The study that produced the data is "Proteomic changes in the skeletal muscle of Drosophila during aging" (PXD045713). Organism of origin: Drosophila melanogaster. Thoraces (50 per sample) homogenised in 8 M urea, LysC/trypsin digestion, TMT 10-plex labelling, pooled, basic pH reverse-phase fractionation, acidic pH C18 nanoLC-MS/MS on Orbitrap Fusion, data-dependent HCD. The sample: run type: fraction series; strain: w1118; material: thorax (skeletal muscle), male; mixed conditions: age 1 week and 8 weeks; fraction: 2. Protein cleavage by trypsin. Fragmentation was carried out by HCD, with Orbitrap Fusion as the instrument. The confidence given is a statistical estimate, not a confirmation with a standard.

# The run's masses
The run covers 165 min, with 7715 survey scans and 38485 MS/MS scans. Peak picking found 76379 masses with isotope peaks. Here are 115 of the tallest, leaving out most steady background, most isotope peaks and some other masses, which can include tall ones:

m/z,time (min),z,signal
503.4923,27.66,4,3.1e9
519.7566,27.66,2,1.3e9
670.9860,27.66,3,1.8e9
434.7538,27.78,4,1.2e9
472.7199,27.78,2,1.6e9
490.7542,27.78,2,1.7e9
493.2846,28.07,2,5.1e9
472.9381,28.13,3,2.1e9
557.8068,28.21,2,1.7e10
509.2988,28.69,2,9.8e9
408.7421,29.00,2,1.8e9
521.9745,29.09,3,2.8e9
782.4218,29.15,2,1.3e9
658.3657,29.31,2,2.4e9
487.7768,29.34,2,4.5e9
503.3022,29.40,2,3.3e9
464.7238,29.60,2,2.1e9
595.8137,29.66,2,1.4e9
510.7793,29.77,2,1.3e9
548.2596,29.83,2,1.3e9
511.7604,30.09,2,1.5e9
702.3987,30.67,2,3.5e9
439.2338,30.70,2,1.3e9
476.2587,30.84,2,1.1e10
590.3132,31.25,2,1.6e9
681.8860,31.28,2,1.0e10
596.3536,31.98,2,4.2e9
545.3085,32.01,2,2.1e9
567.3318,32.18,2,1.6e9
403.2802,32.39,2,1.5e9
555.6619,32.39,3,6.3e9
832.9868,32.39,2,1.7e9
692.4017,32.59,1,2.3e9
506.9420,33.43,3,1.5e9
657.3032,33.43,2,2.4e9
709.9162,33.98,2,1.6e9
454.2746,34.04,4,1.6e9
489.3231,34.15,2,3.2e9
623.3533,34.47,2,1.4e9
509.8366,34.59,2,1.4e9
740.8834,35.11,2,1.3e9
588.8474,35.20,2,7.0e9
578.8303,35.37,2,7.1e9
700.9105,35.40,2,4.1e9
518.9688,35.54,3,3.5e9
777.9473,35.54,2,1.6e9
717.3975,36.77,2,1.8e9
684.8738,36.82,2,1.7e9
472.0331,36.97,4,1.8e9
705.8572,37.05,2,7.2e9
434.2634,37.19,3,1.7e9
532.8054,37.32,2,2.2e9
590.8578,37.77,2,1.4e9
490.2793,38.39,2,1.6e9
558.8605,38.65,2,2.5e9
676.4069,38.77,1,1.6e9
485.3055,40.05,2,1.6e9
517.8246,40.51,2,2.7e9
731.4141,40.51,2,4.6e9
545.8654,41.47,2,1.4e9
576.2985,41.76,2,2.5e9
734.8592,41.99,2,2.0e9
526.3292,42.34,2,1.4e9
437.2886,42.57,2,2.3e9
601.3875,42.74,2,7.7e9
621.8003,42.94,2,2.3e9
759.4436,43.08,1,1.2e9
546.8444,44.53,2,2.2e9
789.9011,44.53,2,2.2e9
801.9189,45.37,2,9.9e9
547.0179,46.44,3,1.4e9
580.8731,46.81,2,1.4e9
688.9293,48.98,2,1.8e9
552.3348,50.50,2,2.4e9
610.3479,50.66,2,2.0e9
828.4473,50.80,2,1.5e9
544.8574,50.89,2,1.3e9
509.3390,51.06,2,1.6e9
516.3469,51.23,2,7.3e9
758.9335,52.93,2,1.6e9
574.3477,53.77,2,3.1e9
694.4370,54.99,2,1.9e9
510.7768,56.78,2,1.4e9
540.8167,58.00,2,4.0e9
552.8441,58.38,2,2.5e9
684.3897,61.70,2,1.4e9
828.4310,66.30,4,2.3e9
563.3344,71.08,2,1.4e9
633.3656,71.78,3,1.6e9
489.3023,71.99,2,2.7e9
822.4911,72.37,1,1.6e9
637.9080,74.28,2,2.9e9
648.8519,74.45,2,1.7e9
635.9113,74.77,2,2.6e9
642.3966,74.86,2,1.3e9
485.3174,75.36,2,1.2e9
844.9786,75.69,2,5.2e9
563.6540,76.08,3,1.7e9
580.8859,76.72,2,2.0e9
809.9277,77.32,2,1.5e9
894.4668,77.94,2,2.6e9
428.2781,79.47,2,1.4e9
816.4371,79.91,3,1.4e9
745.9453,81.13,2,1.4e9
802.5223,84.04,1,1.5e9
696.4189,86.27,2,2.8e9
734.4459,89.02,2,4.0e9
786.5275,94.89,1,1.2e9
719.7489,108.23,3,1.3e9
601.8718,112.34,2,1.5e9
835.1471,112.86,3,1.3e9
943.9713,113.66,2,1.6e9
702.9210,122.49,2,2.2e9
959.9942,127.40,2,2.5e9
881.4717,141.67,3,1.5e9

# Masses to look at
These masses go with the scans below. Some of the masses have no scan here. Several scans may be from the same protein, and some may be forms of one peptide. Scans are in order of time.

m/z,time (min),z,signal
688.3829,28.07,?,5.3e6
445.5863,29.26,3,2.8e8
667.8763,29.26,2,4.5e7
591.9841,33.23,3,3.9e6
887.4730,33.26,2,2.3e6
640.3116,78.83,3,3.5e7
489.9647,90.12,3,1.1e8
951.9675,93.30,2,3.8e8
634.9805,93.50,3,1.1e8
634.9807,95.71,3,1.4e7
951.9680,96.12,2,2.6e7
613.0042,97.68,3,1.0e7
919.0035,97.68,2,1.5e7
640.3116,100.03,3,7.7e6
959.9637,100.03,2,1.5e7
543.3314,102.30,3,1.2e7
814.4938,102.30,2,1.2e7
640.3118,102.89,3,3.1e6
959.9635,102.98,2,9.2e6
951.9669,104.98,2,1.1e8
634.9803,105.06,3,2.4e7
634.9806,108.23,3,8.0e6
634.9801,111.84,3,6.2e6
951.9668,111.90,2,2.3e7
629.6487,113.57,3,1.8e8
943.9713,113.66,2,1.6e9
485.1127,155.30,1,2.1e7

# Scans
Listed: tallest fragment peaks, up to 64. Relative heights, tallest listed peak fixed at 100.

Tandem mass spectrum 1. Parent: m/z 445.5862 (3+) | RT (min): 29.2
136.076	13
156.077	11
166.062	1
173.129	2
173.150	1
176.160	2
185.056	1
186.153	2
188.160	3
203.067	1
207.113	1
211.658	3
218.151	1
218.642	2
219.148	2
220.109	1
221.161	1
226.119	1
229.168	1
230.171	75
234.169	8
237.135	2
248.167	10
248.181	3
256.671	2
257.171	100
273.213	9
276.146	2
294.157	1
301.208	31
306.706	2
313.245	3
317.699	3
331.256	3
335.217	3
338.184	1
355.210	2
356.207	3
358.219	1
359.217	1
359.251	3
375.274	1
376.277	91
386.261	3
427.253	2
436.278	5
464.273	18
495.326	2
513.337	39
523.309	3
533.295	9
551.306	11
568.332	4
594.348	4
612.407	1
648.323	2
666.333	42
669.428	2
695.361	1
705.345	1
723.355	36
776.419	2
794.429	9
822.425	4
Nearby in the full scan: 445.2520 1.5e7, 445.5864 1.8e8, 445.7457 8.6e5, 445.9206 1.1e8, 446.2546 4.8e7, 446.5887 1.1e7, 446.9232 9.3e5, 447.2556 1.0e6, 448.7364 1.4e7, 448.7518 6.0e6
Peak labels:
* 376.277 = y1 +K[+229.1629]
* 513.337 = y2 +H
* 257.171 = y2^2+
* 612.407 = y3 +V
* 306.706 = y3^2+
* 669.428 = y4 +G
* 335.217 = y4^2+
* 301.208 = b1 +[+229.1629]-A
* 464.273 = b2 +Y
* 551.306 = b3 +S
* 666.333 = b4 +D
* 723.355 = b5 +G
* 822.425 = b6 +V
* 359.251 = y1-NH3
* 495.326 = y2-H2O
* 533.295 = b3-H2O
* 648.323 = b4-H2O
* 705.345 = b5-H2O
* 273.213 = a1
* 436.278 = a2
* 523.309 = a3
* 695.361 = a5
* 794.429 = a6
* 185.056 = int. SD-H2O
* 203.067 = int. SD
* 237.135 = int. VH
* 294.157 = int. GVH
* 136.076 = immonium Y
* 230.171 = tag ion
ID: [+229.1629]-AYSDGVHK[+229.1629] [99%]
From: Probable citrate synthase, mitochondrial (Cs1, Q9W401)

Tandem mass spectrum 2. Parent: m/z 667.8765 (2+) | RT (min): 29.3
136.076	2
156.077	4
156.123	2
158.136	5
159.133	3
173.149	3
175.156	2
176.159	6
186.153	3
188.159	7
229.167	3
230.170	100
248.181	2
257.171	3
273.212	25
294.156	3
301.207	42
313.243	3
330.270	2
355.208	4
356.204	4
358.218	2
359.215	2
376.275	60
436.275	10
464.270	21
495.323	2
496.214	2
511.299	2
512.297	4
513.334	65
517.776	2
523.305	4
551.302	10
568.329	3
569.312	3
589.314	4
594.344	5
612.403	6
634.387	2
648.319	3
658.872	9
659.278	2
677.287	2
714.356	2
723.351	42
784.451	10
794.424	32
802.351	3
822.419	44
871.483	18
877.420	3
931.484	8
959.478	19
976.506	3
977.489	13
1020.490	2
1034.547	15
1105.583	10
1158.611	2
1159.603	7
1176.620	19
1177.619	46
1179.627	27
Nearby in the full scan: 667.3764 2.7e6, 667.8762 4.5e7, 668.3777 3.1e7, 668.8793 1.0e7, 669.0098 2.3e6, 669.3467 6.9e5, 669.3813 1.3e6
Same neutral mass as scan 1, in a different charge state and at about the same time. Recurring here: scan 1's b1, b2, b3, b5, b6, y1, y2 and y3.
Peak labels:
* 376.275 = y1 +K[+229.1629]
* 513.334 = y2 +H
* 612.403 = y3 +V
* 784.451 = y5 +DG
* 871.483 = y6 +S
* 1034.547 = y7 +Y
* 517.776 = y7^2+
* 301.207 = b1 +[+229.1629]-A
* 464.270 = b2 +Y
* 551.302 = b3 +S
* 723.351 = b5 +DG
* 822.419 = b6 +V
* 959.478 = b7 +H
* 495.323 = y2-H2O
* 648.319 = b4-H2O
* 273.212 = a1
* 436.275 = a2
* 523.305 = a3
* 794.424 = a6
* 931.484 = a7
* 658.872 = parent-H2O^2+
* 294.156 = int. GVH
* 136.076 = immonium Y
* 230.170 = tag ion
ID: [+229.1629]-AYSDGVHK[+229.1629] [98%]
From: Probable citrate synthase, mitochondrial (Cs1, Q9W401)

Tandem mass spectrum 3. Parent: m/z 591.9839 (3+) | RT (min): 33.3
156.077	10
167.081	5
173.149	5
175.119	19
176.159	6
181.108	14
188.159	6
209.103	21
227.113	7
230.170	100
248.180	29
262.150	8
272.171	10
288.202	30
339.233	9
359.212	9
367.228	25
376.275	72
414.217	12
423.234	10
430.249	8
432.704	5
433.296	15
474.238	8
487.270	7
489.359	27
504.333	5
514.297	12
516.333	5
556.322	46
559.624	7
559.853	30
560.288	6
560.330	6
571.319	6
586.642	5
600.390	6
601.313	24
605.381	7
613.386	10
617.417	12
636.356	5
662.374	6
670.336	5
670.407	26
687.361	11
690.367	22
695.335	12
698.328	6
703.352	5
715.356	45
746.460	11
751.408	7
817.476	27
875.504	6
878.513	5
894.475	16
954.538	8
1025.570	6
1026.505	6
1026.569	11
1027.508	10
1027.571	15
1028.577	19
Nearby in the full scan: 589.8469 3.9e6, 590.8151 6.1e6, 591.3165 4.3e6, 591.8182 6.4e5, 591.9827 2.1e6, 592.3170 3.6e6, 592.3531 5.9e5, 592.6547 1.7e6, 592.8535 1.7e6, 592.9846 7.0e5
Peak labels:
* 376.275 = y1 +K[+229.1629]
* 489.359 = y2 +L
* 617.417 = y3 +Q
* 746.460 = y4 +E
* 875.504 = y5 +E
* 359.212 = b1 +[+229.1629]-E
* 430.249 = b2 +A
* 487.270 = b3 +G
* 601.313 = b4 +N
* 715.356 = b5 +N
* 600.390 = y3-NH3
* 698.328 = b5-NH3
* 687.361 = a5
* 230.170 = tag ion
ID: [+229.1629]-EAGNNPSEEQLK[+229.1629] [99%]
From: Probable citrate synthase, mitochondrial (Cs1, Q9W401)

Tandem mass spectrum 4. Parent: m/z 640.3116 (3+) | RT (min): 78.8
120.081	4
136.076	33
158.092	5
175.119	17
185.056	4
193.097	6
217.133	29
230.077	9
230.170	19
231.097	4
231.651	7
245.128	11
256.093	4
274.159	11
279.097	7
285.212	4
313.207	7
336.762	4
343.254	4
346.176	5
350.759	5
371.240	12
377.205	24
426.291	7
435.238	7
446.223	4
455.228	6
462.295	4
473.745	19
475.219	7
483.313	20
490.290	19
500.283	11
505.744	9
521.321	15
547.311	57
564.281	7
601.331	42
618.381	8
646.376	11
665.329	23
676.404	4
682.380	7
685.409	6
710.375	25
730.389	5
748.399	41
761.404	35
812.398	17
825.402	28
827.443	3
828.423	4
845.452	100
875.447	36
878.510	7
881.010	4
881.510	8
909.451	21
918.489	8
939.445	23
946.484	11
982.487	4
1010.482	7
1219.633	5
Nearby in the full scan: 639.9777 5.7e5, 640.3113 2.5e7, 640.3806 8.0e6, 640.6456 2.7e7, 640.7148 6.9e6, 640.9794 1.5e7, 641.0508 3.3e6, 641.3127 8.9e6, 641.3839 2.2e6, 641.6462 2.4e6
Peak labels:
* 175.119 = y1 +R
* 435.238 = y3 +LM[+15.9949]
* 564.281 = y4 +E
* 665.329 = y5 +T
* 812.398 = y6 +F
* 909.451 = y7 +P
* 455.228 = y7^2+
* 377.205 = b1 +[+229.1629]-M[+15.9949]
* 490.290 = b2 +L
* 547.311 = b3 +G
* 710.375 = b4 +Y
* 825.402 = b5 +D
* 939.445 = b6 +N
* 1010.482 = b7 +A
* 158.092 = y1-NH3
* 371.240 = y3-CH4SO
* 500.283 = y4-CH4SO
* 601.331 = y5-CH4SO
* 748.399 = y6-CH4SO
* 845.452 = y7-CH4SO
* 446.223 = y7-H2O^2+
* 426.291 = b2-CH4SO
* 483.313 = b3-CH4SO
* 646.376 = b4-CH4SO
* 761.404 = b5-CH4SO
* 875.447 = b6-CH4SO
* 946.484 = b7-CH4SO
* 462.295 = a2
* 682.380 = a4
* 982.487 = a7
* 346.176 = int. PFT
* 475.219 = int. PFTE
* 120.081 = immonium F
* 136.076 = immonium Y
* 230.170 = tag ion
ID: [+229.1629]-M[+15.9949]LGYDNAPFTELM[+15.9949]R [99%]
From: Probable citrate synthase, mitochondrial (Cs1, Q9W401)

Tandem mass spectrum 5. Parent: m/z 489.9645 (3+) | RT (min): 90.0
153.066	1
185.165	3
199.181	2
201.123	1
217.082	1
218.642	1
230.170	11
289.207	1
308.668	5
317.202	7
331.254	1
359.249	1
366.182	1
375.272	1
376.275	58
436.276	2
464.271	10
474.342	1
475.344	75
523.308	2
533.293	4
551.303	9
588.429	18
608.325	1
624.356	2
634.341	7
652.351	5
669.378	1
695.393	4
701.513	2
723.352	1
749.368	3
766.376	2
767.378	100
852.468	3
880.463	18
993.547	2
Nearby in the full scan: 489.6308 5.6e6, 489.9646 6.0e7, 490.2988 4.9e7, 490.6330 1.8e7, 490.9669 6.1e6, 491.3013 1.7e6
Peak labels:
* 376.275 = y1 +K[+229.1629]
* 475.344 = y2 +V
* 588.429 = y3 +L
* 701.513 = y4 +L
* 317.202 = b1 +[+229.1629]-S
* 464.271 = b2 +F
* 551.303 = b3 +S
* 652.351 = b4 +T
* 767.378 = b5 +D
* 880.463 = b6 +L
* 993.547 = b7 +L
* 359.249 = y1-NH3
* 533.293 = b3-H2O
* 634.341 = b4-H2O
* 749.368 = b5-H2O
* 289.207 = a1
* 436.276 = a2
* 523.308 = a3
* 624.356 = a4
* 852.468 = a6
* 217.082 = int. TD
* 230.170 = tag ion
ID: [+229.1629]-SFSTDLLVK[+229.1629] [99%]
From: Probable citrate synthase, mitochondrial (Cs1, Q9W401)

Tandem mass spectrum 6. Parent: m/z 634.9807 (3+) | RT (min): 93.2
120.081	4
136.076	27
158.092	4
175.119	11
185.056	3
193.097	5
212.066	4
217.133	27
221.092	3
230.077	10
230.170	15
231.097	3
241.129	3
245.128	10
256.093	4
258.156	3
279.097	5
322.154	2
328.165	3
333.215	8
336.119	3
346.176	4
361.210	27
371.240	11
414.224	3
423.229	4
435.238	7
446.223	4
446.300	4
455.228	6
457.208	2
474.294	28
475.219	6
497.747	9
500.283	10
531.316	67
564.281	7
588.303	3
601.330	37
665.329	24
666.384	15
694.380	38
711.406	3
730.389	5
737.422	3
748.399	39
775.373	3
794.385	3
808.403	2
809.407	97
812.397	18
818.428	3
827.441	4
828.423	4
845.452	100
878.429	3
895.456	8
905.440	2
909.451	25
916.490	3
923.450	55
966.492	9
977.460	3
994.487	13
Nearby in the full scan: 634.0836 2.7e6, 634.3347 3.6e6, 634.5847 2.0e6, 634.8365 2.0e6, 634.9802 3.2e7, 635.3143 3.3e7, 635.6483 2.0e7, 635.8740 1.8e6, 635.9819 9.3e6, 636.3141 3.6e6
Against scan 4, this peptide measures about 15.99 Da lighter. Recurring here: that scan's y1, y3, y4, y5, y6, y7 and y7^2+. Shifted by that mass: scan 4's b1 to 361.210, b2 to 474.294, b3 to 531.316, b4 to 694.380, b5 to 809.407.
Peak labels:
* 175.119 = y1 +R
* 322.154 = y2 +M[+15.9949]
* 435.238 = y3 +L
* 564.281 = y4 +E
* 665.329 = y5 +T
* 812.397 = y6 +F
* 909.451 = y7 +P
* 455.228 = y7^2+
* 361.210 = b1 +[+229.1629]-M
* 474.294 = b2 +L
* 531.316 = b3 +G
* 694.380 = b4 +Y
* 809.407 = b5 +D
* 923.450 = b6 +N
* 994.487 = b7 +A
* 158.092 = y1-NH3
* 258.156 = y2-CH4SO
* 371.240 = y3-CH4SO
* 500.283 = y4-CH4SO
* 601.330 = y5-CH4SO
* 748.399 = y6-CH4SO
* 794.385 = y6-H2O
* 845.452 = y7-CH4SO
* 423.229 = y7-CH4SO^2+
* 446.223 = y7-H2O^2+
* 916.490 = y8-CH4SO
* 905.440 = b6-H2O
* 977.460 = b7-NH3
* 333.215 = a1
* 446.300 = a2
* 666.384 = a4
* 895.456 = a6
* 966.492 = a7
* 193.097 = int. GY-CO
* 217.133 = int. PF-CO
* 221.092 = int. GY
* 230.077 = int. DN
* 231.097 = int. TE
* 245.128 = int. PF
* 279.097 = int. YD
* 328.165 = int. PFT-H2O
* 336.119 = int. GYD
* 346.176 = int. PFT
* 475.219 = int. PFTE
* 588.303 = int. PFTEL
* 120.081 = immonium F
* 136.076 = immonium Y
* 230.170 = tag ion
ID: [+229.1629]-MLGYDNAPFTELM[+15.9949]R [99%]
From: Probable citrate synthase, mitochondrial (Cs1, Q9W401)

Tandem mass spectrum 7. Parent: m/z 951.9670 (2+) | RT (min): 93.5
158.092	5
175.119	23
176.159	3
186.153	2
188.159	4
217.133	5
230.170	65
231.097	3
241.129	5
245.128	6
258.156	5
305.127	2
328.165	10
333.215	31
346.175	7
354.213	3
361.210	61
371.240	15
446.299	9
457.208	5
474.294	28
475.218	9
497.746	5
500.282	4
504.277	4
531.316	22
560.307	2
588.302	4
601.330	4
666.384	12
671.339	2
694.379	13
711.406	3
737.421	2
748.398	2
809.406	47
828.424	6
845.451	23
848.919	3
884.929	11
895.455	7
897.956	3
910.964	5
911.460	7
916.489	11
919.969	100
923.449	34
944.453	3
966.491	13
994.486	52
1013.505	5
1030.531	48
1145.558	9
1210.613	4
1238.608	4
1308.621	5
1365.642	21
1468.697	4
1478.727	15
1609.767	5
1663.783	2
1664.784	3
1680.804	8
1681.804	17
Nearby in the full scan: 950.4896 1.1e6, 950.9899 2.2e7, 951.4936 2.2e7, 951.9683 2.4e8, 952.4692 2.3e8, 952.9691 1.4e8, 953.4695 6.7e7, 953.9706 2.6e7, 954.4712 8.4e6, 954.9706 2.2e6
The same neutral mass as scan 6, at another charge and at about the same time. The peaks in common include scan 6's b1, b2, b3, b4, b5, b6, b7 and y1.
Peak labels:
* 175.119 = y1 +R
* 361.210 = b1 +[+229.1629]-M
* 474.294 = b2 +L
* 531.316 = b3 +G
* 694.379 = b4 +Y
* 809.406 = b5 +D
* 923.449 = b6 +N
* 994.486 = b7 +A
* 1238.608 = b9 +PF
* 1468.697 = b11 +TE
* 158.092 = y1-NH3
* 258.156 = y2-CH4SO
* 305.127 = y2-NH3
* 371.240 = y3-CH4SO
* 500.282 = y4-CH4SO
* 601.330 = y5-CH4SO
* 748.398 = y6-CH4SO
* 845.451 = y7-CH4SO
* 916.489 = y8-CH4SO
* 1030.531 = y9-CH4SO
* 1145.558 = y10-CH4SO
* 1308.621 = y11-CH4SO
* 1365.642 = y12-CH4SO
* 1478.727 = y13-CH4SO
* 333.215 = a1
* 446.299 = a2
* 666.384 = a4
* 895.455 = a6
* 966.491 = a7
* 1210.613 = a9
* 919.969 = parent-CH4SO^2+
* 328.165 = int. PFT-H2O
* 346.175 = int. PFT
* 475.218 = int. PFTE
* 588.302 = int. PFTEL
* 230.170 = tag ion
ID: [+229.1629]-MLGYDNAPFTELM[+15.9949]R [99%]
From: Probable citrate synthase, mitochondrial (Cs1, Q9W401)

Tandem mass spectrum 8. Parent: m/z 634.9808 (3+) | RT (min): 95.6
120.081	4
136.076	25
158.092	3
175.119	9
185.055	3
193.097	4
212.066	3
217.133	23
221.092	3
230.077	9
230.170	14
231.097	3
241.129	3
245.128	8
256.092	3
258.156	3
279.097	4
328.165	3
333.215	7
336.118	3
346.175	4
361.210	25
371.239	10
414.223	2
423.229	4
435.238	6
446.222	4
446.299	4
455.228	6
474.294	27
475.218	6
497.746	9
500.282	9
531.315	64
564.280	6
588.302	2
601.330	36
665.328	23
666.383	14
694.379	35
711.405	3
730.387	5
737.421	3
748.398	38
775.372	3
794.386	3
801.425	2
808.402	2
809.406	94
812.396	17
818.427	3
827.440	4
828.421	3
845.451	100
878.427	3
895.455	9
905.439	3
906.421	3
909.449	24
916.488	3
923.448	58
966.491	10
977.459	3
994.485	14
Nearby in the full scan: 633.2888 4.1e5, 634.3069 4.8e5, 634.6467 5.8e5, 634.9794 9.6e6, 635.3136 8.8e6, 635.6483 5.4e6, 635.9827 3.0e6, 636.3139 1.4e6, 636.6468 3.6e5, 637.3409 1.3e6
Same precursor as scan 6, but 2 min later. The peaks in common include that scan's b7, y1, y3, y4, y5, y6, y7 and y7^2+.
Peak labels:
* 175.119 = y1 +R
* 435.238 = y3 +LM[+15.9949]
* 564.280 = y4 +E
* 665.328 = y5 +T
* 812.396 = y6 +F
* 909.449 = y7 +P
* 455.228 = y7^2+
* 361.210 = b1 +[+229.1629]-M
* 474.294 = b2 +L
* 531.315 = b3 +G
* 694.379 = b4 +Y
* 809.406 = b5 +D
* 923.448 = b6 +N
* 994.485 = b7 +A
* 158.092 = y1-NH3
* 258.156 = y2-CH4SO
* 371.239 = y3-CH4SO
* 500.282 = y4-CH4SO
* 601.330 = y5-CH4SO
* 748.398 = y6-CH4SO
* 794.386 = y6-H2O
* 845.451 = y7-CH4SO
* 423.229 = y7-CH4SO^2+
* 446.222 = y7-H2O^2+
* 916.488 = y8-CH4SO
* 905.439 = b6-H2O
* 906.421 = b6-NH3
* 977.459 = b7-NH3
* 333.215 = a1
* 446.299 = a2
* 666.383 = a4
* 895.455 = a6
* 966.491 = a7
* 193.097 = int. GY-CO
* 217.133 = int. PF-CO
* 221.092 = int. GY
* 230.077 = int. DN
* 231.097 = int. TE
* 245.128 = int. PF
* 279.097 = int. YD
* 328.165 = int. PFT-H2O
* 336.118 = int. GYD
* 346.175 = int. PFT
* 475.218 = int. PFTE
* 588.302 = int. PFTEL
* 120.081 = immonium F
* 136.076 = immonium Y
* 230.170 = tag ion
ID: [+229.1629]-MLGYDNAPFTELM[+15.9949]R [99%]
From: Probable citrate synthase, mitochondrial (Cs1, Q9W401)

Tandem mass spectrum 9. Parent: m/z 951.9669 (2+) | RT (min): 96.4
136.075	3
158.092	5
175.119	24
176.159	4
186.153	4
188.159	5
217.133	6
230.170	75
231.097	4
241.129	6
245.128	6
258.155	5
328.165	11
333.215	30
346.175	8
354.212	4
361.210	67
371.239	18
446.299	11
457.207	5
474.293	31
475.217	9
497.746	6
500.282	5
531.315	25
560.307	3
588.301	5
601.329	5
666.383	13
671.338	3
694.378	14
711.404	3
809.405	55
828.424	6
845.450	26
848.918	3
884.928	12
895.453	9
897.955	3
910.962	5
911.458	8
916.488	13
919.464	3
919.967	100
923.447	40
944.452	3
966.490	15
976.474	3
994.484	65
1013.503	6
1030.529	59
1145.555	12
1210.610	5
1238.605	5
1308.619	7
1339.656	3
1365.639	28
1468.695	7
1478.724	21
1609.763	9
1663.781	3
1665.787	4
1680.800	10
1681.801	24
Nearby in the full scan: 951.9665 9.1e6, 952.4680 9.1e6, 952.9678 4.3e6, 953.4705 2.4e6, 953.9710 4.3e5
Same precursor as scan 7, but 3 min later. The peaks in common include that scan's b3, b4, b5, b6, b7, b9, b11 and y1.
Peak labels:
* 175.119 = y1 +R
* 361.210 = b1 +[+229.1629]-M
* 474.293 = b2 +L
* 531.315 = b3 +G
* 694.378 = b4 +Y
* 809.405 = b5 +D
* 923.447 = b6 +N
* 994.484 = b7 +A
* 1238.605 = b9 +PF
* 1339.656 = b10 +T
* 1468.695 = b11 +E
* 158.092 = y1-NH3
* 258.155 = y2-CH4SO
* 371.239 = y3-CH4SO
* 500.282 = y4-CH4SO
* 601.329 = y5-CH4SO
* 845.450 = y7-CH4SO
* 916.488 = y8-CH4SO
* 1030.529 = y9-CH4SO
* 1145.555 = y10-CH4SO
* 1308.619 = y11-CH4SO
* 1365.639 = y12-CH4SO
* 1478.724 = y13-CH4SO
* 976.474 = b7-H2O
* 333.215 = a1
* 446.299 = a2
* 666.383 = a4
* 895.453 = a6
* 966.490 = a7
* 1210.610 = a9
* 919.967 = parent-CH4SO^2+
* 328.165 = int. PFT-H2O
* 346.175 = int. PFT
* 475.217 = int. PFTE
* 588.301 = int. PFTEL
* 136.075 = immonium Y
* 230.170 = tag ion
ID: [+229.1629]-MLGYDNAPFTELM[+15.9949]R [99%]
From: Probable citrate synthase, mitochondrial (Cs1, Q9W401)

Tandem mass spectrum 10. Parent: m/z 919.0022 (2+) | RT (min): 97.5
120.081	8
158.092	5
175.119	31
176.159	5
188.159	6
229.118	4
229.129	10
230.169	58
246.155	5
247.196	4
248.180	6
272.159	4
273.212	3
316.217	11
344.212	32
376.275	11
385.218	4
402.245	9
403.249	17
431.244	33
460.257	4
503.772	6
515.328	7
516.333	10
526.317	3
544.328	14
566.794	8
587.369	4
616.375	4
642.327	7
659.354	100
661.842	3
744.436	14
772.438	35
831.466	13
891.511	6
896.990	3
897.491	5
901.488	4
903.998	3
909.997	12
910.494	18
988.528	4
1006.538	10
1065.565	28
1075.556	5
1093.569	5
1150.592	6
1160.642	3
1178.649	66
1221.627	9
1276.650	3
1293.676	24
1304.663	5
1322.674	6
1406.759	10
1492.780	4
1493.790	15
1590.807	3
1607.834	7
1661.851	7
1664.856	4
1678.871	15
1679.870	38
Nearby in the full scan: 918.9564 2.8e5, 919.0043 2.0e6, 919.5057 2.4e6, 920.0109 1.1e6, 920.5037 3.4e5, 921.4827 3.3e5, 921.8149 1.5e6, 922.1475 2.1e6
Peak labels:
* 175.119 = y1 +R
* 246.155 = y2 +A
* 402.245 = y4 +GV
* 515.328 = y5 +L
* 616.375 = y6 +T
* 744.436 = y8 +GA
* 831.466 = y9 +S
* 1065.565 = y11 +FS
* 1178.649 = y12 +L
* 1293.676 = y13 +D
* 1406.759 = y14 +L
* 1493.790 = y15 +S
* 344.212 = b1 +[+229.1629]-N
* 431.244 = b2 +S
* 544.328 = b3 +L
* 659.354 = b4 +D
* 772.438 = b5 +L
* 1006.538 = b7 +FS
* 1093.569 = b8 +S
* 1150.592 = b9 +G
* 1221.627 = b10 +A
* 1322.674 = b11 +T
* 1492.780 = b13 +LG
* 158.092 = y1-NH3
* 229.129 = y2-NH3
* 385.218 = y4-NH3
* 1160.642 = y12-H2O
* 1276.650 = y13-NH3
* 526.317 = b3-H2O
* 642.327 = b4-NH3
* 901.488 = b6-H2O
* 988.528 = b7-H2O
* 1075.556 = b8-H2O
* 1304.663 = b11-H2O
* 316.217 = a1
* 403.249 = a2
* 516.333 = a3
* 909.997 = parent-H2O^2+
* 910.494 = parent-NH3^2+
* 229.118 = int. LD
* 272.159 = int. TLG
* 120.081 = immonium F
* 230.169 = tag ion
ID: [+229.1629]-NSLDLFSSGATLGVAR [99%]
From: CG9649 protein (CG9649, A4V9W2)

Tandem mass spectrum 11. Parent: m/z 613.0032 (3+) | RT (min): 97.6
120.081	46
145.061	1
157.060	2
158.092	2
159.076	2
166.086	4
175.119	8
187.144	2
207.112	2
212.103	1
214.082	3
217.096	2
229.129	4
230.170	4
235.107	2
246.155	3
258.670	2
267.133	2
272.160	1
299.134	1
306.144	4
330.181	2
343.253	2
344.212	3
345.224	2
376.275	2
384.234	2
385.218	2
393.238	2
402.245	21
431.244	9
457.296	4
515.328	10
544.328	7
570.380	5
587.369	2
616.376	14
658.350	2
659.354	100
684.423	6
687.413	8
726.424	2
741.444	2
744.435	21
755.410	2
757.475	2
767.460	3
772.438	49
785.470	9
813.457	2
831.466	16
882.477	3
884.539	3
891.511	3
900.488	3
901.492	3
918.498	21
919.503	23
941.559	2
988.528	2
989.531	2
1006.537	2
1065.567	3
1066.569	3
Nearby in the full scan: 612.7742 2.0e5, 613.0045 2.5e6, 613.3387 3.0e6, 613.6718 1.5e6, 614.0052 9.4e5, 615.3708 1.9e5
The same neutral mass as scan 10, in a different charge state and at about the same time. Recurring here: that scan's y1, y2, y4, y5, y6, y8, y9 and y11.
Peak labels:
* 175.119 = y1 +R
* 246.155 = y2 +A
* 345.224 = y3 +V
* 402.245 = y4 +G
* 515.328 = y5 +L
* 616.376 = y6 +T
* 687.413 = y7 +A
* 744.435 = y8 +G
* 831.466 = y9 +S
* 918.498 = y10 +S
* 1065.567 = y11 +F
* 344.212 = b1 +[+229.1629]-N
* 431.244 = b2 +S
* 544.328 = b3 +L
* 659.354 = b4 +D
* 772.438 = b5 +L
* 919.503 = b6 +F
* 1006.537 = b7 +S
* 158.092 = y1-NH3
* 229.129 = y2-NH3
* 384.234 = y4-H2O
* 385.218 = y4-NH3
* 726.424 = y8-H2O
* 813.457 = y9-H2O
* 900.488 = y10-H2O
* 755.410 = b5-NH3
* 901.492 = b6-H2O
* 988.528 = b7-H2O
* 891.511 = a6
* 145.061 = int. SG
* 207.112 = int. FS-CO
* 217.096 = int. FS-H2O
* 235.107 = int. FS
* 272.160 = int. TLG
* 120.081 = immonium F
* 230.170 = tag ion
* 989.531 = b7-H2O M+1
* 1066.569 = y11 M+1
ID: [+229.1629]-NSLDLFSSGATLGVAR [99%]
From: CG9649 protein (CG9649, A4V9W2)

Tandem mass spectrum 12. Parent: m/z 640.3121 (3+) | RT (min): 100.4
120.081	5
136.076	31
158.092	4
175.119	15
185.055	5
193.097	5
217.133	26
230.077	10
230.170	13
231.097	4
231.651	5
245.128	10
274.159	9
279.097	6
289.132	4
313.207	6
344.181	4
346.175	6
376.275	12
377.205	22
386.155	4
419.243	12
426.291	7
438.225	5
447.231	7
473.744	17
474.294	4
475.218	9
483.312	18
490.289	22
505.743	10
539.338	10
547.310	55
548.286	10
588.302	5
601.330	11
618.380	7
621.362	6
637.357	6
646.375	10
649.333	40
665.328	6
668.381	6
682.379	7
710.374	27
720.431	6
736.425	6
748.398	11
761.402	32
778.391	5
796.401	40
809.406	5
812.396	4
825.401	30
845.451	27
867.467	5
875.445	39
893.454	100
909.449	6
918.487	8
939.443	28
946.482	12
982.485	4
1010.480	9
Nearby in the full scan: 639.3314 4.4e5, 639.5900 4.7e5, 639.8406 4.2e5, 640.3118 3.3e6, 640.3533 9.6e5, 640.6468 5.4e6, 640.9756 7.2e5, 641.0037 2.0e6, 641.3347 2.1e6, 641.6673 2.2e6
Same precursor as scan 4, but 22 min later. A modification may sit on another residue here, which would move the fragments between the two sites. Shared peaks include scan 4's b2, b3, b4, b5, b6, b7, y1 and y7.
Peak labels:
* 175.119 = y1 +R
* 419.243 = y3 +LM
* 548.286 = y4 +E
* 649.333 = y5 +T
* 796.401 = y6 +F
* 909.449 = y7 +P[+15.9949]
* 377.205 = b1 +[+229.1629]-M[+15.9949]
* 490.289 = b2 +L
* 547.310 = b3 +G
* 710.374 = b4 +Y
* 825.401 = b5 +D
* 939.443 = b6 +N
* 1010.480 = b7 +A
* 158.092 = y1-NH3
* 289.132 = y2-NH3
* 778.391 = y6-H2O
* 426.291 = b2-CH4SO
* 483.312 = b3-CH4SO
* 646.375 = b4-CH4SO
* 761.402 = b5-CH4SO
* 875.445 = b6-CH4SO
* 946.482 = b7-CH4SO
* 682.379 = a4
* 982.485 = a7
* 230.077 = int. DN
* 231.097 = int. TE
* 279.097 = int. YD
* 344.181 = int. TEL
* 475.218 = int. TELM
* 120.081 = immonium F
* 136.076 = immonium Y
* 230.170 = tag ion
ID: [+229.1629]-M[+15.9949]LGYDNAP[+15.9949]FTELMR [90%]; or [+229.1629]-M[+15.9949]LGYDNAPFTELM[+15.9949]R [5%]
From: Probable citrate synthase, mitochondrial (Cs1, Q9W401)

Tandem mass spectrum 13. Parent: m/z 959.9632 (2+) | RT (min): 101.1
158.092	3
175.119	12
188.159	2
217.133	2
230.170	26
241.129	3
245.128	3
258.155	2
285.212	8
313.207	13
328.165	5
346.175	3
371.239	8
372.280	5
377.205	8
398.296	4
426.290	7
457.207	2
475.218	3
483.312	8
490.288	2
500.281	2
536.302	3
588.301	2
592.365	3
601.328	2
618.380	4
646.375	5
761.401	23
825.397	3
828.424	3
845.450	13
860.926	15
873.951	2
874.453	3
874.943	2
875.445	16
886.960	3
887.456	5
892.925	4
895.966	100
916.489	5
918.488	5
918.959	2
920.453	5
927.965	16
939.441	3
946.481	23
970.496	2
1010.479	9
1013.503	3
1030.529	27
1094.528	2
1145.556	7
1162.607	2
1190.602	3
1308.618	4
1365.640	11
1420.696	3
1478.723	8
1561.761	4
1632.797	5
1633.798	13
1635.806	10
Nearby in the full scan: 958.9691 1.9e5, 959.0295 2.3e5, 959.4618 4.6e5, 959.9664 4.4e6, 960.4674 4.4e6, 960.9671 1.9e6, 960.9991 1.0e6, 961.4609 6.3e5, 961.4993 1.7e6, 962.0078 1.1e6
The same neutral mass as scan 4, in a different charge state, but 22 min later. The peaks in common include scan 4's b1, b2, b5, b6, b7 and y1.
Peak labels:
* 175.119 = y1 +R
* 1094.528 = y9
* 377.205 = b1 +[+229.1629]-M[+15.9949]
* 490.288 = b2 +L
* 825.397 = b5 +GYD
* 939.441 = b6 +N
* 1010.479 = b7 +A
* 158.092 = y1-NH3
* 258.155 = y2-CH4SO
* 371.239 = y3-CH4SO
* 500.281 = y4-CH4SO
* 601.328 = y5-CH4SO
* 845.450 = y7-CH4SO
* 916.489 = y8-CH4SO
* 1030.529 = y9-CH4SO
* 1145.556 = y10-CH4SO
* 1308.618 = y11-CH4SO
* 1365.640 = y12-CH4SO
* 1478.723 = y13-CH4SO
* 426.290 = b2-CH4SO
* 483.312 = b3-CH4SO
* 646.375 = b4-CH4SO
* 761.401 = b5-CH4SO
* 875.445 = b6-CH4SO
* 946.481 = b7-CH4SO
* 1190.602 = b9-CH4SO
* 1420.696 = b11-CH4SO
* 927.965 = parent-CH4SO^2+
* 230.170 = tag ion
ID: [+229.1629]-M[+15.9949]LGYDNAPFTELM[+15.9949]R [90%]
From: Probable citrate synthase, mitochondrial (Cs1, Q9W401)

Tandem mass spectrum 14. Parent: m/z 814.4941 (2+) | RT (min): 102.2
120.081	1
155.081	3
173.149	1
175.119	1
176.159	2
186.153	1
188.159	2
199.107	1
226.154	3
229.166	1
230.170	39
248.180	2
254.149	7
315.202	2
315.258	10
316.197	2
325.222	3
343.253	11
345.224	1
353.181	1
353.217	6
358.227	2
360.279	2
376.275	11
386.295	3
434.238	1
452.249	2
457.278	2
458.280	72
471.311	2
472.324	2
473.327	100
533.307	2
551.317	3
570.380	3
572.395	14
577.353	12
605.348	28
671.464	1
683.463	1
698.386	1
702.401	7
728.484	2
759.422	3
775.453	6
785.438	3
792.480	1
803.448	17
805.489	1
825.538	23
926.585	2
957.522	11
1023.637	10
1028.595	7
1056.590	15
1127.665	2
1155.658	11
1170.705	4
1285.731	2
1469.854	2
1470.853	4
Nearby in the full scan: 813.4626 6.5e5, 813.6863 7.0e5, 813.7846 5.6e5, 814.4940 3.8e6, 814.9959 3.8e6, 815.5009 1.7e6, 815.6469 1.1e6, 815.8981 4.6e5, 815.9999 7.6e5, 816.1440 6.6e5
Peak labels:
* 376.275 = y1 +K[+229.1629]
* 473.327 = y2 +P
* 572.395 = y3 +V
* 671.464 = y4 +V
* 728.484 = y5 +G
* 825.538 = y6 +P
* 926.585 = y7 +T
* 1023.637 = y8 +P
* 1170.705 = y9 +F
* 1285.731 = y10 +D
* 343.253 = b1 +[+229.1629]-I
* 458.280 = b2 +D
* 605.348 = b3 +F
* 702.401 = b4 +P
* 803.448 = b5 +T
* 957.522 = b7 +PG
* 1056.590 = b8 +V
* 1155.658 = b9 +V
* 785.438 = b5-H2O
* 315.258 = a1
* 577.353 = a3
* 775.453 = a5
* 1028.595 = a8
* 1127.665 = a9
* 805.489 = parent-H2O^2+
* 155.081 = int. PG
* 199.107 = int. PT
* 254.149 = int. PGV
* 353.181 = int. PTPG
* 353.217 = int. PGVV
* 452.249 = int. PTPGV
* 551.317 = int. PTPGVV
* 120.081 = immonium F
* 230.170 = tag ion
ID: [+229.1629]-IDFPTPGVVPK[+229.1629] [99%]
From: CG9649 protein (CG9649, A4V9W2)

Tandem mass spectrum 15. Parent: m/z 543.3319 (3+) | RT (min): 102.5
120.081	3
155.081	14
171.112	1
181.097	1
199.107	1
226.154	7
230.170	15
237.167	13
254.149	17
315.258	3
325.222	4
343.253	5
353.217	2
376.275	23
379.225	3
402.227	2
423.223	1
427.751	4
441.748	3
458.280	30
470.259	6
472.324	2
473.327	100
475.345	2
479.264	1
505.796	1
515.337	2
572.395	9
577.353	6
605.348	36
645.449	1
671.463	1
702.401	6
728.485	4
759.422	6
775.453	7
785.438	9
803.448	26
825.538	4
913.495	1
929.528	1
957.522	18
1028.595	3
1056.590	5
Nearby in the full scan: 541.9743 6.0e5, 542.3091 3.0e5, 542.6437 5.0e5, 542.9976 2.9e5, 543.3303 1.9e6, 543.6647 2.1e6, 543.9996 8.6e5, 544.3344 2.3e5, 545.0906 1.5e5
The same neutral mass as scan 14, at another charge and at about the same time. Shared peaks include scan 14's b7, b8, y1, y2, y3, y4, y5 and y6.
Peak labels:
* 376.275 = y1 +K[+229.1629]
* 473.327 = y2 +P
* 237.167 = y2^2+
* 572.395 = y3 +V
* 671.463 = y4 +V
* 728.485 = y5 +G
* 825.538 = y6 +P
* 343.253 = b1 +[+229.1629]-I
* 458.280 = b2 +D
* 605.348 = b3 +F
* 702.401 = b4 +P
* 803.448 = b5 +T
* 957.522 = b7 +PG
* 1056.590 = b8 +V
* 785.438 = b5-H2O
* 315.258 = a1
* 577.353 = a3
* 775.453 = a5
* 929.528 = a7
* 1028.595 = a8
* 155.081 = int. PG
* 171.112 = int. PT-CO
* 181.097 = int. PT-H2O
* 199.107 = int. PT
* 254.149 = int. PGV
* 353.217 = int. PGVV
* 120.081 = immonium F
* 230.170 = tag ion
ID: [+229.1629]-IDFPTPGVVPK[+229.1629] [99%]
From: CG9649 protein (CG9649, A4V9W2)

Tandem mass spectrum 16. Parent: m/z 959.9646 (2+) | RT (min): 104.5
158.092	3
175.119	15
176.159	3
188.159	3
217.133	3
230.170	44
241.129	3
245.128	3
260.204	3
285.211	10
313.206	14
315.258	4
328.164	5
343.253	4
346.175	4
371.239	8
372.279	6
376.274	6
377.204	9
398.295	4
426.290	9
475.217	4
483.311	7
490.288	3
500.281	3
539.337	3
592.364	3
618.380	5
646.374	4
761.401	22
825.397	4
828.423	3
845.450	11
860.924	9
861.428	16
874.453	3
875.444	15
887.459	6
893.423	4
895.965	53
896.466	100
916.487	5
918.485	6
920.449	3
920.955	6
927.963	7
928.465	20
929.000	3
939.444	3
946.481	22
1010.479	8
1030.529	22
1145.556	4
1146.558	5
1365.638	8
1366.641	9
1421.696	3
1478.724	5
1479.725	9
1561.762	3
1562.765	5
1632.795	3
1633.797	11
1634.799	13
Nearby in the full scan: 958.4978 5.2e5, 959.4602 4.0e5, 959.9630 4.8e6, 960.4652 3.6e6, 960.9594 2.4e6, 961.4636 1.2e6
The same neutral mass as scan 12, in a different charge state, but 4 min later. A modification may sit on another residue here, which would move the fragments between the two sites. Recurring here: scan 12's b1, b2, b5, b6, b7 and y1.
Peak labels:
* 175.119 = y1 +R
* 377.204 = b1 +[+229.1629]-M[+15.9949]
* 490.288 = b2 +L
* 825.397 = b5 +GYD
* 939.444 = b6 +N
* 1010.479 = b7 +A
* 158.092 = y1-NH3
* 371.239 = y3-CH4SO
* 500.281 = y4-CH4SO
* 845.450 = y7-CH4SO
* 916.487 = y8-CH4SO
* 1030.529 = y9-CH4SO
* 1145.556 = y10-CH4SO
* 1365.638 = y12-CH4SO
* 1478.724 = y13-CH4SO
* 426.290 = b2-CH4SO
* 483.311 = b3-CH4SO
* 646.374 = b4-CH4SO
* 761.401 = b5-CH4SO
* 875.444 = b6-CH4SO
* 946.481 = b7-CH4SO
* 927.963 = parent-CH4SO^2+
* 230.170 = tag ion
* 1146.558 = y10-CH4SO M+1
* 1366.641 = y12-CH4SO M+1
ID: [+229.1629]-M[+15.9949]LGYDNAPFTELM[+15.9949]R [90%]
From: Probable citrate synthase, mitochondrial (Cs1, Q9W401)

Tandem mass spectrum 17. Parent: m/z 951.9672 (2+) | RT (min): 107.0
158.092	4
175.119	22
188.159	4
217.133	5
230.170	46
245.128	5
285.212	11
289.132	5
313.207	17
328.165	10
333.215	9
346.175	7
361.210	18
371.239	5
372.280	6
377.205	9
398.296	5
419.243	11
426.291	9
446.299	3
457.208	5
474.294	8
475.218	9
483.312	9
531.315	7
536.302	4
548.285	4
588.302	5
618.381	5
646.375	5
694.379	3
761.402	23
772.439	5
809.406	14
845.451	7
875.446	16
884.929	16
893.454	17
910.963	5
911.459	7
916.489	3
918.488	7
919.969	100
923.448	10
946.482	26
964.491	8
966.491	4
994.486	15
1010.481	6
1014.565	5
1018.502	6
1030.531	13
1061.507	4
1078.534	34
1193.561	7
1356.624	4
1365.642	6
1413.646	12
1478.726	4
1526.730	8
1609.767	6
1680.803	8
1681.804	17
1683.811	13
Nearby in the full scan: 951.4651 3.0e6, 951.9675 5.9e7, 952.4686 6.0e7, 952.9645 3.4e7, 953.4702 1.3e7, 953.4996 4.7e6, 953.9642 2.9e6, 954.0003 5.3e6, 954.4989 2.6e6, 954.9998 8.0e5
Relative to scan 13, this peptide measures about 15.99 Da lighter. Recurring here: that scan's b1, b7 and y1. Moved by the same mass: scan 13's y9 to 1078.534.
Peak labels:
* 175.119 = y1 +R
* 419.243 = y3 +LM
* 548.285 = y4 +E
* 893.454 = y7 +PFT
* 964.491 = y8 +A
* 1078.534 = y9 +N
* 1193.561 = y10 +D
* 1356.624 = y11 +Y
* 1413.646 = y12 +G
* 1526.730 = y13 +L
* 377.205 = b1 +[+229.1629]-M[+15.9949]
* 1010.481 = b7
* 158.092 = y1-NH3
* 289.132 = y2-NH3
* 875.446 = y7-H2O
* 946.482 = y8-H2O
* 1061.507 = y9-NH3
* 426.291 = b2-CH4SO
* 483.312 = b3-CH4SO
* 646.375 = b4-CH4SO
* 761.402 = b5-CH4SO
* 919.969 = parent-CH4SO^2+
* 328.165 = int. PFT-H2O
* 346.175 = int. PFT
* 475.218 = int. PFTE
* 588.302 = int. PFTEL
* 230.170 = tag ion
ID: [+229.1629]-M[+15.9949]LGYDNAPFTELMR [99%]
From: Probable citrate synthase, mitochondrial (Cs1, Q9W401)

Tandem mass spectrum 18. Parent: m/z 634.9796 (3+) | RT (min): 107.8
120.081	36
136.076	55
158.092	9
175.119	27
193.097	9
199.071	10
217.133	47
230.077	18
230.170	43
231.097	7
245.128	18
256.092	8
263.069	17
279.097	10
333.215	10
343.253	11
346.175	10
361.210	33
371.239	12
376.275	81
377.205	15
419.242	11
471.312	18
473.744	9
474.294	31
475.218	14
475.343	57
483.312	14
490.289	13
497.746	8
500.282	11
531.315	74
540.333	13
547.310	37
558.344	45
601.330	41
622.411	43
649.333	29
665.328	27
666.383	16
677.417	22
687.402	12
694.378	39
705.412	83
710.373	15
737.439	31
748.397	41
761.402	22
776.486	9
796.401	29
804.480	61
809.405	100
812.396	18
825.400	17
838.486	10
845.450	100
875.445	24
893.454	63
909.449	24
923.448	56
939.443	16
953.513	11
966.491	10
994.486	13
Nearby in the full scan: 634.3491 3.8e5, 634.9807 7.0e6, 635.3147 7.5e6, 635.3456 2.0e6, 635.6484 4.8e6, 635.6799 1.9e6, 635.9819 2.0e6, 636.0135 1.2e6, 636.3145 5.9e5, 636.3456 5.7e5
Same neutral mass as scan 9, in a different charge state, but 11 min later. Shared peaks include scan 9's b1, b2, b3, b4, b5, b6, b7 and y1.
Peak labels:
* 175.119 = y1 +R
* 665.328 = y5
* 812.396 = y6 +F
* 909.449 = y7 +P
* 361.210 = b1 +[+229.1629]-M
* 474.294 = b2 +L
* 531.315 = b3 +G
* 694.378 = b4 +Y
* 809.405 = b5 +D
* 923.448 = b6 +N
* 994.486 = b7 +A
* 158.092 = y1-NH3
* 371.239 = y3-CH4SO
* 500.282 = y4-CH4SO
* 601.330 = y5-CH4SO
* 748.397 = y6-CH4SO
* 845.450 = y7-CH4SO
* 333.215 = a1
* 666.383 = a4
* 966.491 = a7
* 346.175 = int. PFT
* 475.218 = int. PFTE
* 120.081 = immonium F
* 136.076 = immonium Y
* 230.170 = tag ion
ID: [+229.1629]-MLGYDNAPFTELM[+15.9949]R [95%]
From: Probable citrate synthase, mitochondrial (Cs1, Q9W401)

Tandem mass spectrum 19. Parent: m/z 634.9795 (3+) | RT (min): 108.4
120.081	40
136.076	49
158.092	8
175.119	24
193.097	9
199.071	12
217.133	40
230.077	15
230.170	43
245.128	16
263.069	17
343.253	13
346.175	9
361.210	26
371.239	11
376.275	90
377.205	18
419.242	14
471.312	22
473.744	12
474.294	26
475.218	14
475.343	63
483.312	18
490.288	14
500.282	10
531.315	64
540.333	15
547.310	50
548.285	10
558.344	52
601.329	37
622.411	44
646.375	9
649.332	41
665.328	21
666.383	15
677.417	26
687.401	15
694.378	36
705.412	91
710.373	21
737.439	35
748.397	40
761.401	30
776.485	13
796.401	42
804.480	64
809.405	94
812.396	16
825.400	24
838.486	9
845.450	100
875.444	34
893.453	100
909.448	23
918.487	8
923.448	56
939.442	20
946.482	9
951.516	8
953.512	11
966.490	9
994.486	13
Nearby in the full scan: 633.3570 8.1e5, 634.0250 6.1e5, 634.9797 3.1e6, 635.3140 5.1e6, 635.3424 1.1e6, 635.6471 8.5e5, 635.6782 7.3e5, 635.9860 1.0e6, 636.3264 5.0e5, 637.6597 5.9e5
The same neutral mass as scan 17, in a different charge state. The peaks in common include that scan's b1, y1, y3, y4 and y7.
Peak labels:
* 175.119 = y1 +R
* 419.242 = y3 +LM
* 548.285 = y4 +E
* 649.332 = y5 +T
* 796.401 = y6 +F
* 893.453 = y7 +P
* 377.205 = b1 +[+229.1629]-M[+15.9949]
* 490.288 = b2 +L
* 547.310 = b3 +G
* 710.373 = b4 +Y
* 825.400 = b5 +D
* 939.442 = b6 +N
* 158.092 = y1-NH3
* 875.444 = y7-H2O
* 946.482 = y8-H2O
* 473.744 = y8-H2O^2+
* 483.312 = b3-CH4SO
* 646.375 = b4-CH4SO
* 761.401 = b5-CH4SO
* 346.175 = int. PFT
* 475.218 = int. PFTE
* 120.081 = immonium F
* 136.076 = immonium Y
* 230.170 = tag ion
ID: [+229.1629]-M[+15.9949]LGYDNAPFTELMR [85%]; or [+229.1629]-MLGYDNAPFTELM[+15.9949]R [15%]
From: Probable citrate synthase, mitochondrial (Cs1, Q9W401)

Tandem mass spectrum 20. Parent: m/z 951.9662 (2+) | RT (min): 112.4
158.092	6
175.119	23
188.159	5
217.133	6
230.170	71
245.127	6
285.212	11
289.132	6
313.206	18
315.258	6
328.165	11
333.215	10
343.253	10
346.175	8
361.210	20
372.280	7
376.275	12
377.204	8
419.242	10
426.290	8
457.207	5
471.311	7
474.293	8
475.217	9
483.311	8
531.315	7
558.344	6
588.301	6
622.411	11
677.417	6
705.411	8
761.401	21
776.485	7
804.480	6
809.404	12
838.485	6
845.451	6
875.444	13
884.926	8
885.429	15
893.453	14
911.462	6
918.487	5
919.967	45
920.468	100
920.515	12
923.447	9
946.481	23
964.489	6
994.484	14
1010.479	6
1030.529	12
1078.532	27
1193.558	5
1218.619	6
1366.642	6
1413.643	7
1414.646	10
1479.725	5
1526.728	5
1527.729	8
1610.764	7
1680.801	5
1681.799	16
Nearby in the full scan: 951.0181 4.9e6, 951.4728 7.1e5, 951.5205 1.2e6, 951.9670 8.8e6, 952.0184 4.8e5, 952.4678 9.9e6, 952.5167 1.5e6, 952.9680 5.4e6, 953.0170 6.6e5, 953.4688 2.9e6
The same neutral mass as scan 19, at another charge, but 4 min later. Shared peaks include scan 19's b1, y1, y3 and y7.
Peak labels:
* 175.119 = y1 +R
* 419.242 = y3 +LM
* 893.453 = y7
* 964.489 = y8 +A
* 1078.532 = y9 +N
* 1193.558 = y10 +D
* 1413.643 = y12 +GY
* 1526.728 = y13 +L
* 377.204 = b1 +[+229.1629]-M[+15.9949]
* 1010.479 = b7
* 158.092 = y1-NH3
* 289.132 = y2-NH3
* 875.444 = y7-H2O
* 946.481 = y8-H2O
* 426.290 = b2-CH4SO
* 483.311 = b3-CH4SO
* 761.401 = b5-CH4SO
* 919.967 = parent-CH4SO^2+
* 328.165 = int. PFT-H2O
* 346.175 = int. PFT
* 475.217 = int. PFTE
* 588.301 = int. PFTEL
* 230.170 = tag ion
* 1414.646 = y12 M+1
* 1527.729 = y13 M+1
ID: [+229.1629]-M[+15.9949]LGYDNAPFTELMR [99%]
From: Probable citrate synthase, mitochondrial (Cs1, Q9W401)

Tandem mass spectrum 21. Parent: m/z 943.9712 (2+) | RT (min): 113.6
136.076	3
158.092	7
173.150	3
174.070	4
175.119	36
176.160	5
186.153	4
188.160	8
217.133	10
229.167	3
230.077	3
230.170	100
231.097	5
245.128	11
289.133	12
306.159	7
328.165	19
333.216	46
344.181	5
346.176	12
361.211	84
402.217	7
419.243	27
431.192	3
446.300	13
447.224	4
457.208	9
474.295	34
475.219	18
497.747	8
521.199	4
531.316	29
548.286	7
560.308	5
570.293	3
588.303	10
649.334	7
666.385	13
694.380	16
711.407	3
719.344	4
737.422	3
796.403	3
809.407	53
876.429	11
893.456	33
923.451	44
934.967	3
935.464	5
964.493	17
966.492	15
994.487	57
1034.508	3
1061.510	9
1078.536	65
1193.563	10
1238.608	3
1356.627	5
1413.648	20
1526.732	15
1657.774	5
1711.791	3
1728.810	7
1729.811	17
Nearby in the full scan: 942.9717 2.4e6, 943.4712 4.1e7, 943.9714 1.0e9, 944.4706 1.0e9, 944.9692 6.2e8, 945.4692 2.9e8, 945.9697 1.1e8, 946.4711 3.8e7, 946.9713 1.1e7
Compared with scan 19, this peptide measures about 15.99 Da lighter. The peaks in common include that scan's y1, y3, y4, y5, y6 and y7. Shifted by that mass: that scan's b1 to 361.211, b2 to 474.295, b3 to 531.316, b4 to 694.380, b5 to 809.407.
Peak labels:
* 175.119 = y1 +R
* 306.159 = y2 +M
* 419.243 = y3 +L
* 548.286 = y4 +E
* 649.334 = y5 +T
* 796.403 = y6 +F
* 893.456 = y7 +P
* 964.493 = y8 +A
* 1078.536 = y9 +N
* 1193.563 = y10 +D
* 1356.627 = y11 +Y
* 1413.648 = y12 +G
* 1526.732 = y13 +L
* 361.211 = b1 +[+229.1629]-M
* 474.295 = b2 +L
* 531.316 = b3 +G
* 694.380 = b4 +Y
* 809.407 = b5 +D
* 923.451 = b6 +N
* 994.487 = b7 +A
* 1238.608 = b9 +PF
* 158.092 = y1-NH3
* 289.133 = y2-NH3
* 402.217 = y3-NH3
* 876.429 = y7-NH3
* 1061.510 = y9-NH3
* 333.216 = a1
* 446.300 = a2
* 666.385 = a4
* 966.492 = a7
* 934.967 = parent-H2O^2+
* 935.464 = parent-NH3^2+
* 217.133 = int. PF-CO
* 230.077 = int. DN
* 231.097 = int. TE
* 245.128 = int. PF
* 328.165 = int. PFT-H2O
* 344.181 = int. TEL
* 346.176 = int. PFT
* 475.219 = int. PFTE
* 588.303 = int. PFTEL
* 719.344 = int. PFTELM
* 136.076 = immonium Y
* 230.170 = tag ion
ID: [+229.1629]-MLGYDNAPFTELMR [99%]
From: Probable citrate synthase, mitochondrial (Cs1, Q9W401)

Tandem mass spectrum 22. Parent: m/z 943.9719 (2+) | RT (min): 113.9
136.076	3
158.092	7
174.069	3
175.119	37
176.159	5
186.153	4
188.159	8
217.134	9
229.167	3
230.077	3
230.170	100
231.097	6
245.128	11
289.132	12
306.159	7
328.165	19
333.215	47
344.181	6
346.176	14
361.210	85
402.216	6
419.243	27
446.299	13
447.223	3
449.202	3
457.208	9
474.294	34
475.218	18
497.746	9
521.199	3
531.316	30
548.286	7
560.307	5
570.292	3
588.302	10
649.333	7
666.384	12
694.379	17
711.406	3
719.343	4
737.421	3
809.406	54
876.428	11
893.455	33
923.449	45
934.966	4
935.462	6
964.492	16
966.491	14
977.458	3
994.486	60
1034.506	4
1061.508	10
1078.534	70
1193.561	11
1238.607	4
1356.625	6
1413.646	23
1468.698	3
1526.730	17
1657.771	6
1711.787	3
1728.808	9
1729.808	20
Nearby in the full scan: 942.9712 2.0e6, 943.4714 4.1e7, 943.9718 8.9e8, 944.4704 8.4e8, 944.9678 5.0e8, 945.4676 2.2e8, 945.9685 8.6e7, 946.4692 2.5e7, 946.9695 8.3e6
The same precursor as scan 21 and at about the same time. Recurring here: scan 21's y5, y7, y8, y9, y10, y11, y12 and y13.
Peak labels:
* 175.119 = y1 +R
* 306.159 = y2 +M
* 419.243 = y3 +L
* 548.286 = y4 +E
* 649.333 = y5 +T
* 893.455 = y7 +PF
* 964.492 = y8 +A
* 1078.534 = y9 +N
* 1193.561 = y10 +D
* 1356.625 = y11 +Y
* 1413.646 = y12 +G
* 1526.730 = y13 +L
* 361.210 = b1 +[+229.1629]-M
* 474.294 = b2 +L
* 531.316 = b3 +G
* 694.379 = b4 +Y
* 809.406 = b5 +D
* 923.449 = b6 +N
* 994.486 = b7 +A
* 1238.607 = b9 +PF
* 1468.698 = b11 +TE
* 158.092 = y1-NH3
* 289.132 = y2-NH3
* 402.216 = y3-NH3
* 876.428 = y7-NH3
* 1061.508 = y9-NH3
* 977.458 = b7-NH3
* 333.215 = a1
* 446.299 = a2
* 666.384 = a4
* 966.491 = a7
* 934.966 = parent-H2O^2+
* 935.462 = parent-NH3^2+
* 217.134 = int. PF-CO
* 230.077 = int. DN
* 231.097 = int. TE
* 245.128 = int. PF
* 328.165 = int. PFT-H2O
* 344.181 = int. TEL
* 346.176 = int. PFT
* 449.202 = int. LGYD
* 475.218 = int. PFTE
* 588.302 = int. PFTEL
* 719.343 = int. PFTELM
* 136.076 = immonium Y
* 230.170 = tag ion
ID: [+229.1629]-MLGYDNAPFTELMR [99%]
From: Probable citrate synthase, mitochondrial (Cs1, Q9W401)

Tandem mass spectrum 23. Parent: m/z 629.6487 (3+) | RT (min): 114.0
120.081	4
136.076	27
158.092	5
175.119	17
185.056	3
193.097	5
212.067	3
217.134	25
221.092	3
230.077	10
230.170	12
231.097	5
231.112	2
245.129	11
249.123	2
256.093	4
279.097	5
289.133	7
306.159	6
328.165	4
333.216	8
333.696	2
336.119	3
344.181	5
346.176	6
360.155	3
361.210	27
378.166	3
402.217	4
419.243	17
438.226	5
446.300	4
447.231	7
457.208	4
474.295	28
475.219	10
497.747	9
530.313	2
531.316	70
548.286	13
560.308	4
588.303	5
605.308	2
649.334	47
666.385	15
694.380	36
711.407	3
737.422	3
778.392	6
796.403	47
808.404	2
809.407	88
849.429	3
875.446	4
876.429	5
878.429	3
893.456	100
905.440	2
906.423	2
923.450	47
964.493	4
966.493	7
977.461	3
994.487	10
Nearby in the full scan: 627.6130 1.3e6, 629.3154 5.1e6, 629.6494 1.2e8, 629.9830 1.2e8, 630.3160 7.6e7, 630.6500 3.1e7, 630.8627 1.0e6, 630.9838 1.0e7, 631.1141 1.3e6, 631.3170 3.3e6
Same neutral mass as scan 21, in a different charge state and at about the same time. Recurring here: that scan's y1, y2, y3, y4, y5, y6, y7 and y8.
Peak labels:
* 175.119 = y1 +R
* 306.159 = y2 +M
* 419.243 = y3 +L
* 548.286 = y4 +E
* 649.334 = y5 +T
* 796.403 = y6 +F
* 893.456 = y7 +P
* 447.231 = y7^2+
* 964.493 = y8 +A
* 361.210 = b1 +[+229.1629]-M
* 474.295 = b2 +L
* 531.316 = b3 +G
* 694.380 = b4 +Y
* 809.407 = b5 +D
* 923.450 = b6 +N
* 994.487 = b7 +A
* 158.092 = y1-NH3
* 289.133 = y2-NH3
* 402.217 = y3-NH3
* 778.392 = y6-H2O
* 875.446 = y7-H2O
* 876.429 = y7-NH3
* 438.226 = y7-H2O^2+
* 905.440 = b6-H2O
* 906.423 = b6-NH3
* 977.461 = b7-NH3
* 333.216 = a1
* 446.300 = a2
* 666.385 = a4
* 966.493 = a7
* 193.097 = int. GY-CO
* 217.134 = int. PF-CO
* 221.092 = int. GY
* 230.077 = int. DN
* 231.097 = int. TE
* 231.112 = int. FT-H2O
* 245.129 = int. PF
* 249.123 = int. FT
* 279.097 = int. YD
* 328.165 = int. PFT-H2O
* 336.119 = int. GYD
* 344.181 = int. TEL
* 346.176 = int. PFT
* 360.155 = int. FTE-H2O
* 378.166 = int. FTE
* 475.219 = int. PFTE
* 588.303 = int. PFTEL
* 120.081 = immonium F
* 136.076 = immonium Y
* 230.170 = tag ion
ID: [+229.1629]-MLGYDNAPFTELMR [99%]
From: Probable citrate synthase, mitochondrial (Cs1, Q9W401)

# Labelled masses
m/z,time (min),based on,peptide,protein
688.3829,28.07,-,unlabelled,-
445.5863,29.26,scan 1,[+229.1629]-AYSDGVHK[+229.1629],Cs1
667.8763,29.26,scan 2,[+229.1629]-AYSDGVHK[+229.1629],Cs1
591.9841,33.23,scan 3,[+229.1629]-EAGNNPSEEQLK[+229.1629],Cs1
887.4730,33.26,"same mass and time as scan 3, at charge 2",[+229.1629]-EAGNNPSEEQLK[+229.1629],Cs1
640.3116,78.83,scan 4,[+229.1629]-M[+15.9949]LGYDNAPFTELM[+15.9949]R,Cs1
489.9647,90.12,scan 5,[+229.1629]-SFSTDLLVK[+229.1629],Cs1
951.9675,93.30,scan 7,[+229.1629]-MLGYDNAPFTELM[+15.9949]R,Cs1
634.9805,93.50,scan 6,[+229.1629]-MLGYDNAPFTELM[+15.9949]R,Cs1
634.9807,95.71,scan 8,[+229.1629]-MLGYDNAPFTELM[+15.9949]R,Cs1
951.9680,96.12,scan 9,[+229.1629]-MLGYDNAPFTELM[+15.9949]R,Cs1
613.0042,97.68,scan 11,[+229.1629]-NSLDLFSSGATLGVAR,CG9649 protein (A4V9W2)
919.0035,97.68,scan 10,[+229.1629]-NSLDLFSSGATLGVAR,CG9649 protein (A4V9W2)
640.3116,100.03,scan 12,[+229.1629]-M[+15.9949]LGYDNAP[+15.9949]FTELMR (site uncertain),Cs1
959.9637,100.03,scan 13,[+229.1629]-M[+15.9949]LGYDNAPFTELM[+15.9949]R,Cs1
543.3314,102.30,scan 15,[+229.1629]-IDFPTPGVVPK[+229.1629],CG9649 protein (A4V9W2)
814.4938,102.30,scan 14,[+229.1629]-IDFPTPGVVPK[+229.1629],CG9649 protein (A4V9W2)
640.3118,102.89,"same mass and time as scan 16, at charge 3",[+229.1629]-M[+15.9949]LGYDNAPFTELM[+15.9949]R,Cs1
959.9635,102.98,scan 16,[+229.1629]-M[+15.9949]LGYDNAPFTELM[+15.9949]R,Cs1
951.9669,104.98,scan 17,[+229.1629]-M[+15.9949]LGYDNAPFTELMR,Cs1
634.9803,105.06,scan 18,[+229.1629]-MLGYDNAPFTELM[+15.9949]R,Cs1
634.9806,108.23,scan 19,[+229.1629]-M[+15.9949]LGYDNAPFTELMR (site uncertain),Cs1
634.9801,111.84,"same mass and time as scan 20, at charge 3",[+229.1629]-M[+15.9949]LGYDNAPFTELMR,Cs1
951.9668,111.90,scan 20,[+229.1629]-M[+15.9949]LGYDNAPFTELMR,Cs1
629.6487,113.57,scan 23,[+229.1629]-MLGYDNAPFTELMR,Cs1
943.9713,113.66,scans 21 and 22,[+229.1629]-MLGYDNAPFTELMR,Cs1
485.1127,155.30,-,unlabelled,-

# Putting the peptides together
- Scans 1, 2, 3, 4, 5, 6, 7, 8, 9, 12, 13, 16, 17, 18, 19, 20, 21, 22 and 23: 4 peptides of Probable citrate synthase, mitochondrial (Cs1, Q9W401). These scans cover residues 185-192, 244-257, 319-330 and 452-460 of its 464 residues.
- Scans 10, 11, 14 and 15: 2 peptides of CG9649 protein (CG9649, A4V9W2). These scans cover residues 100-110 and 322-337 of its 504 residues.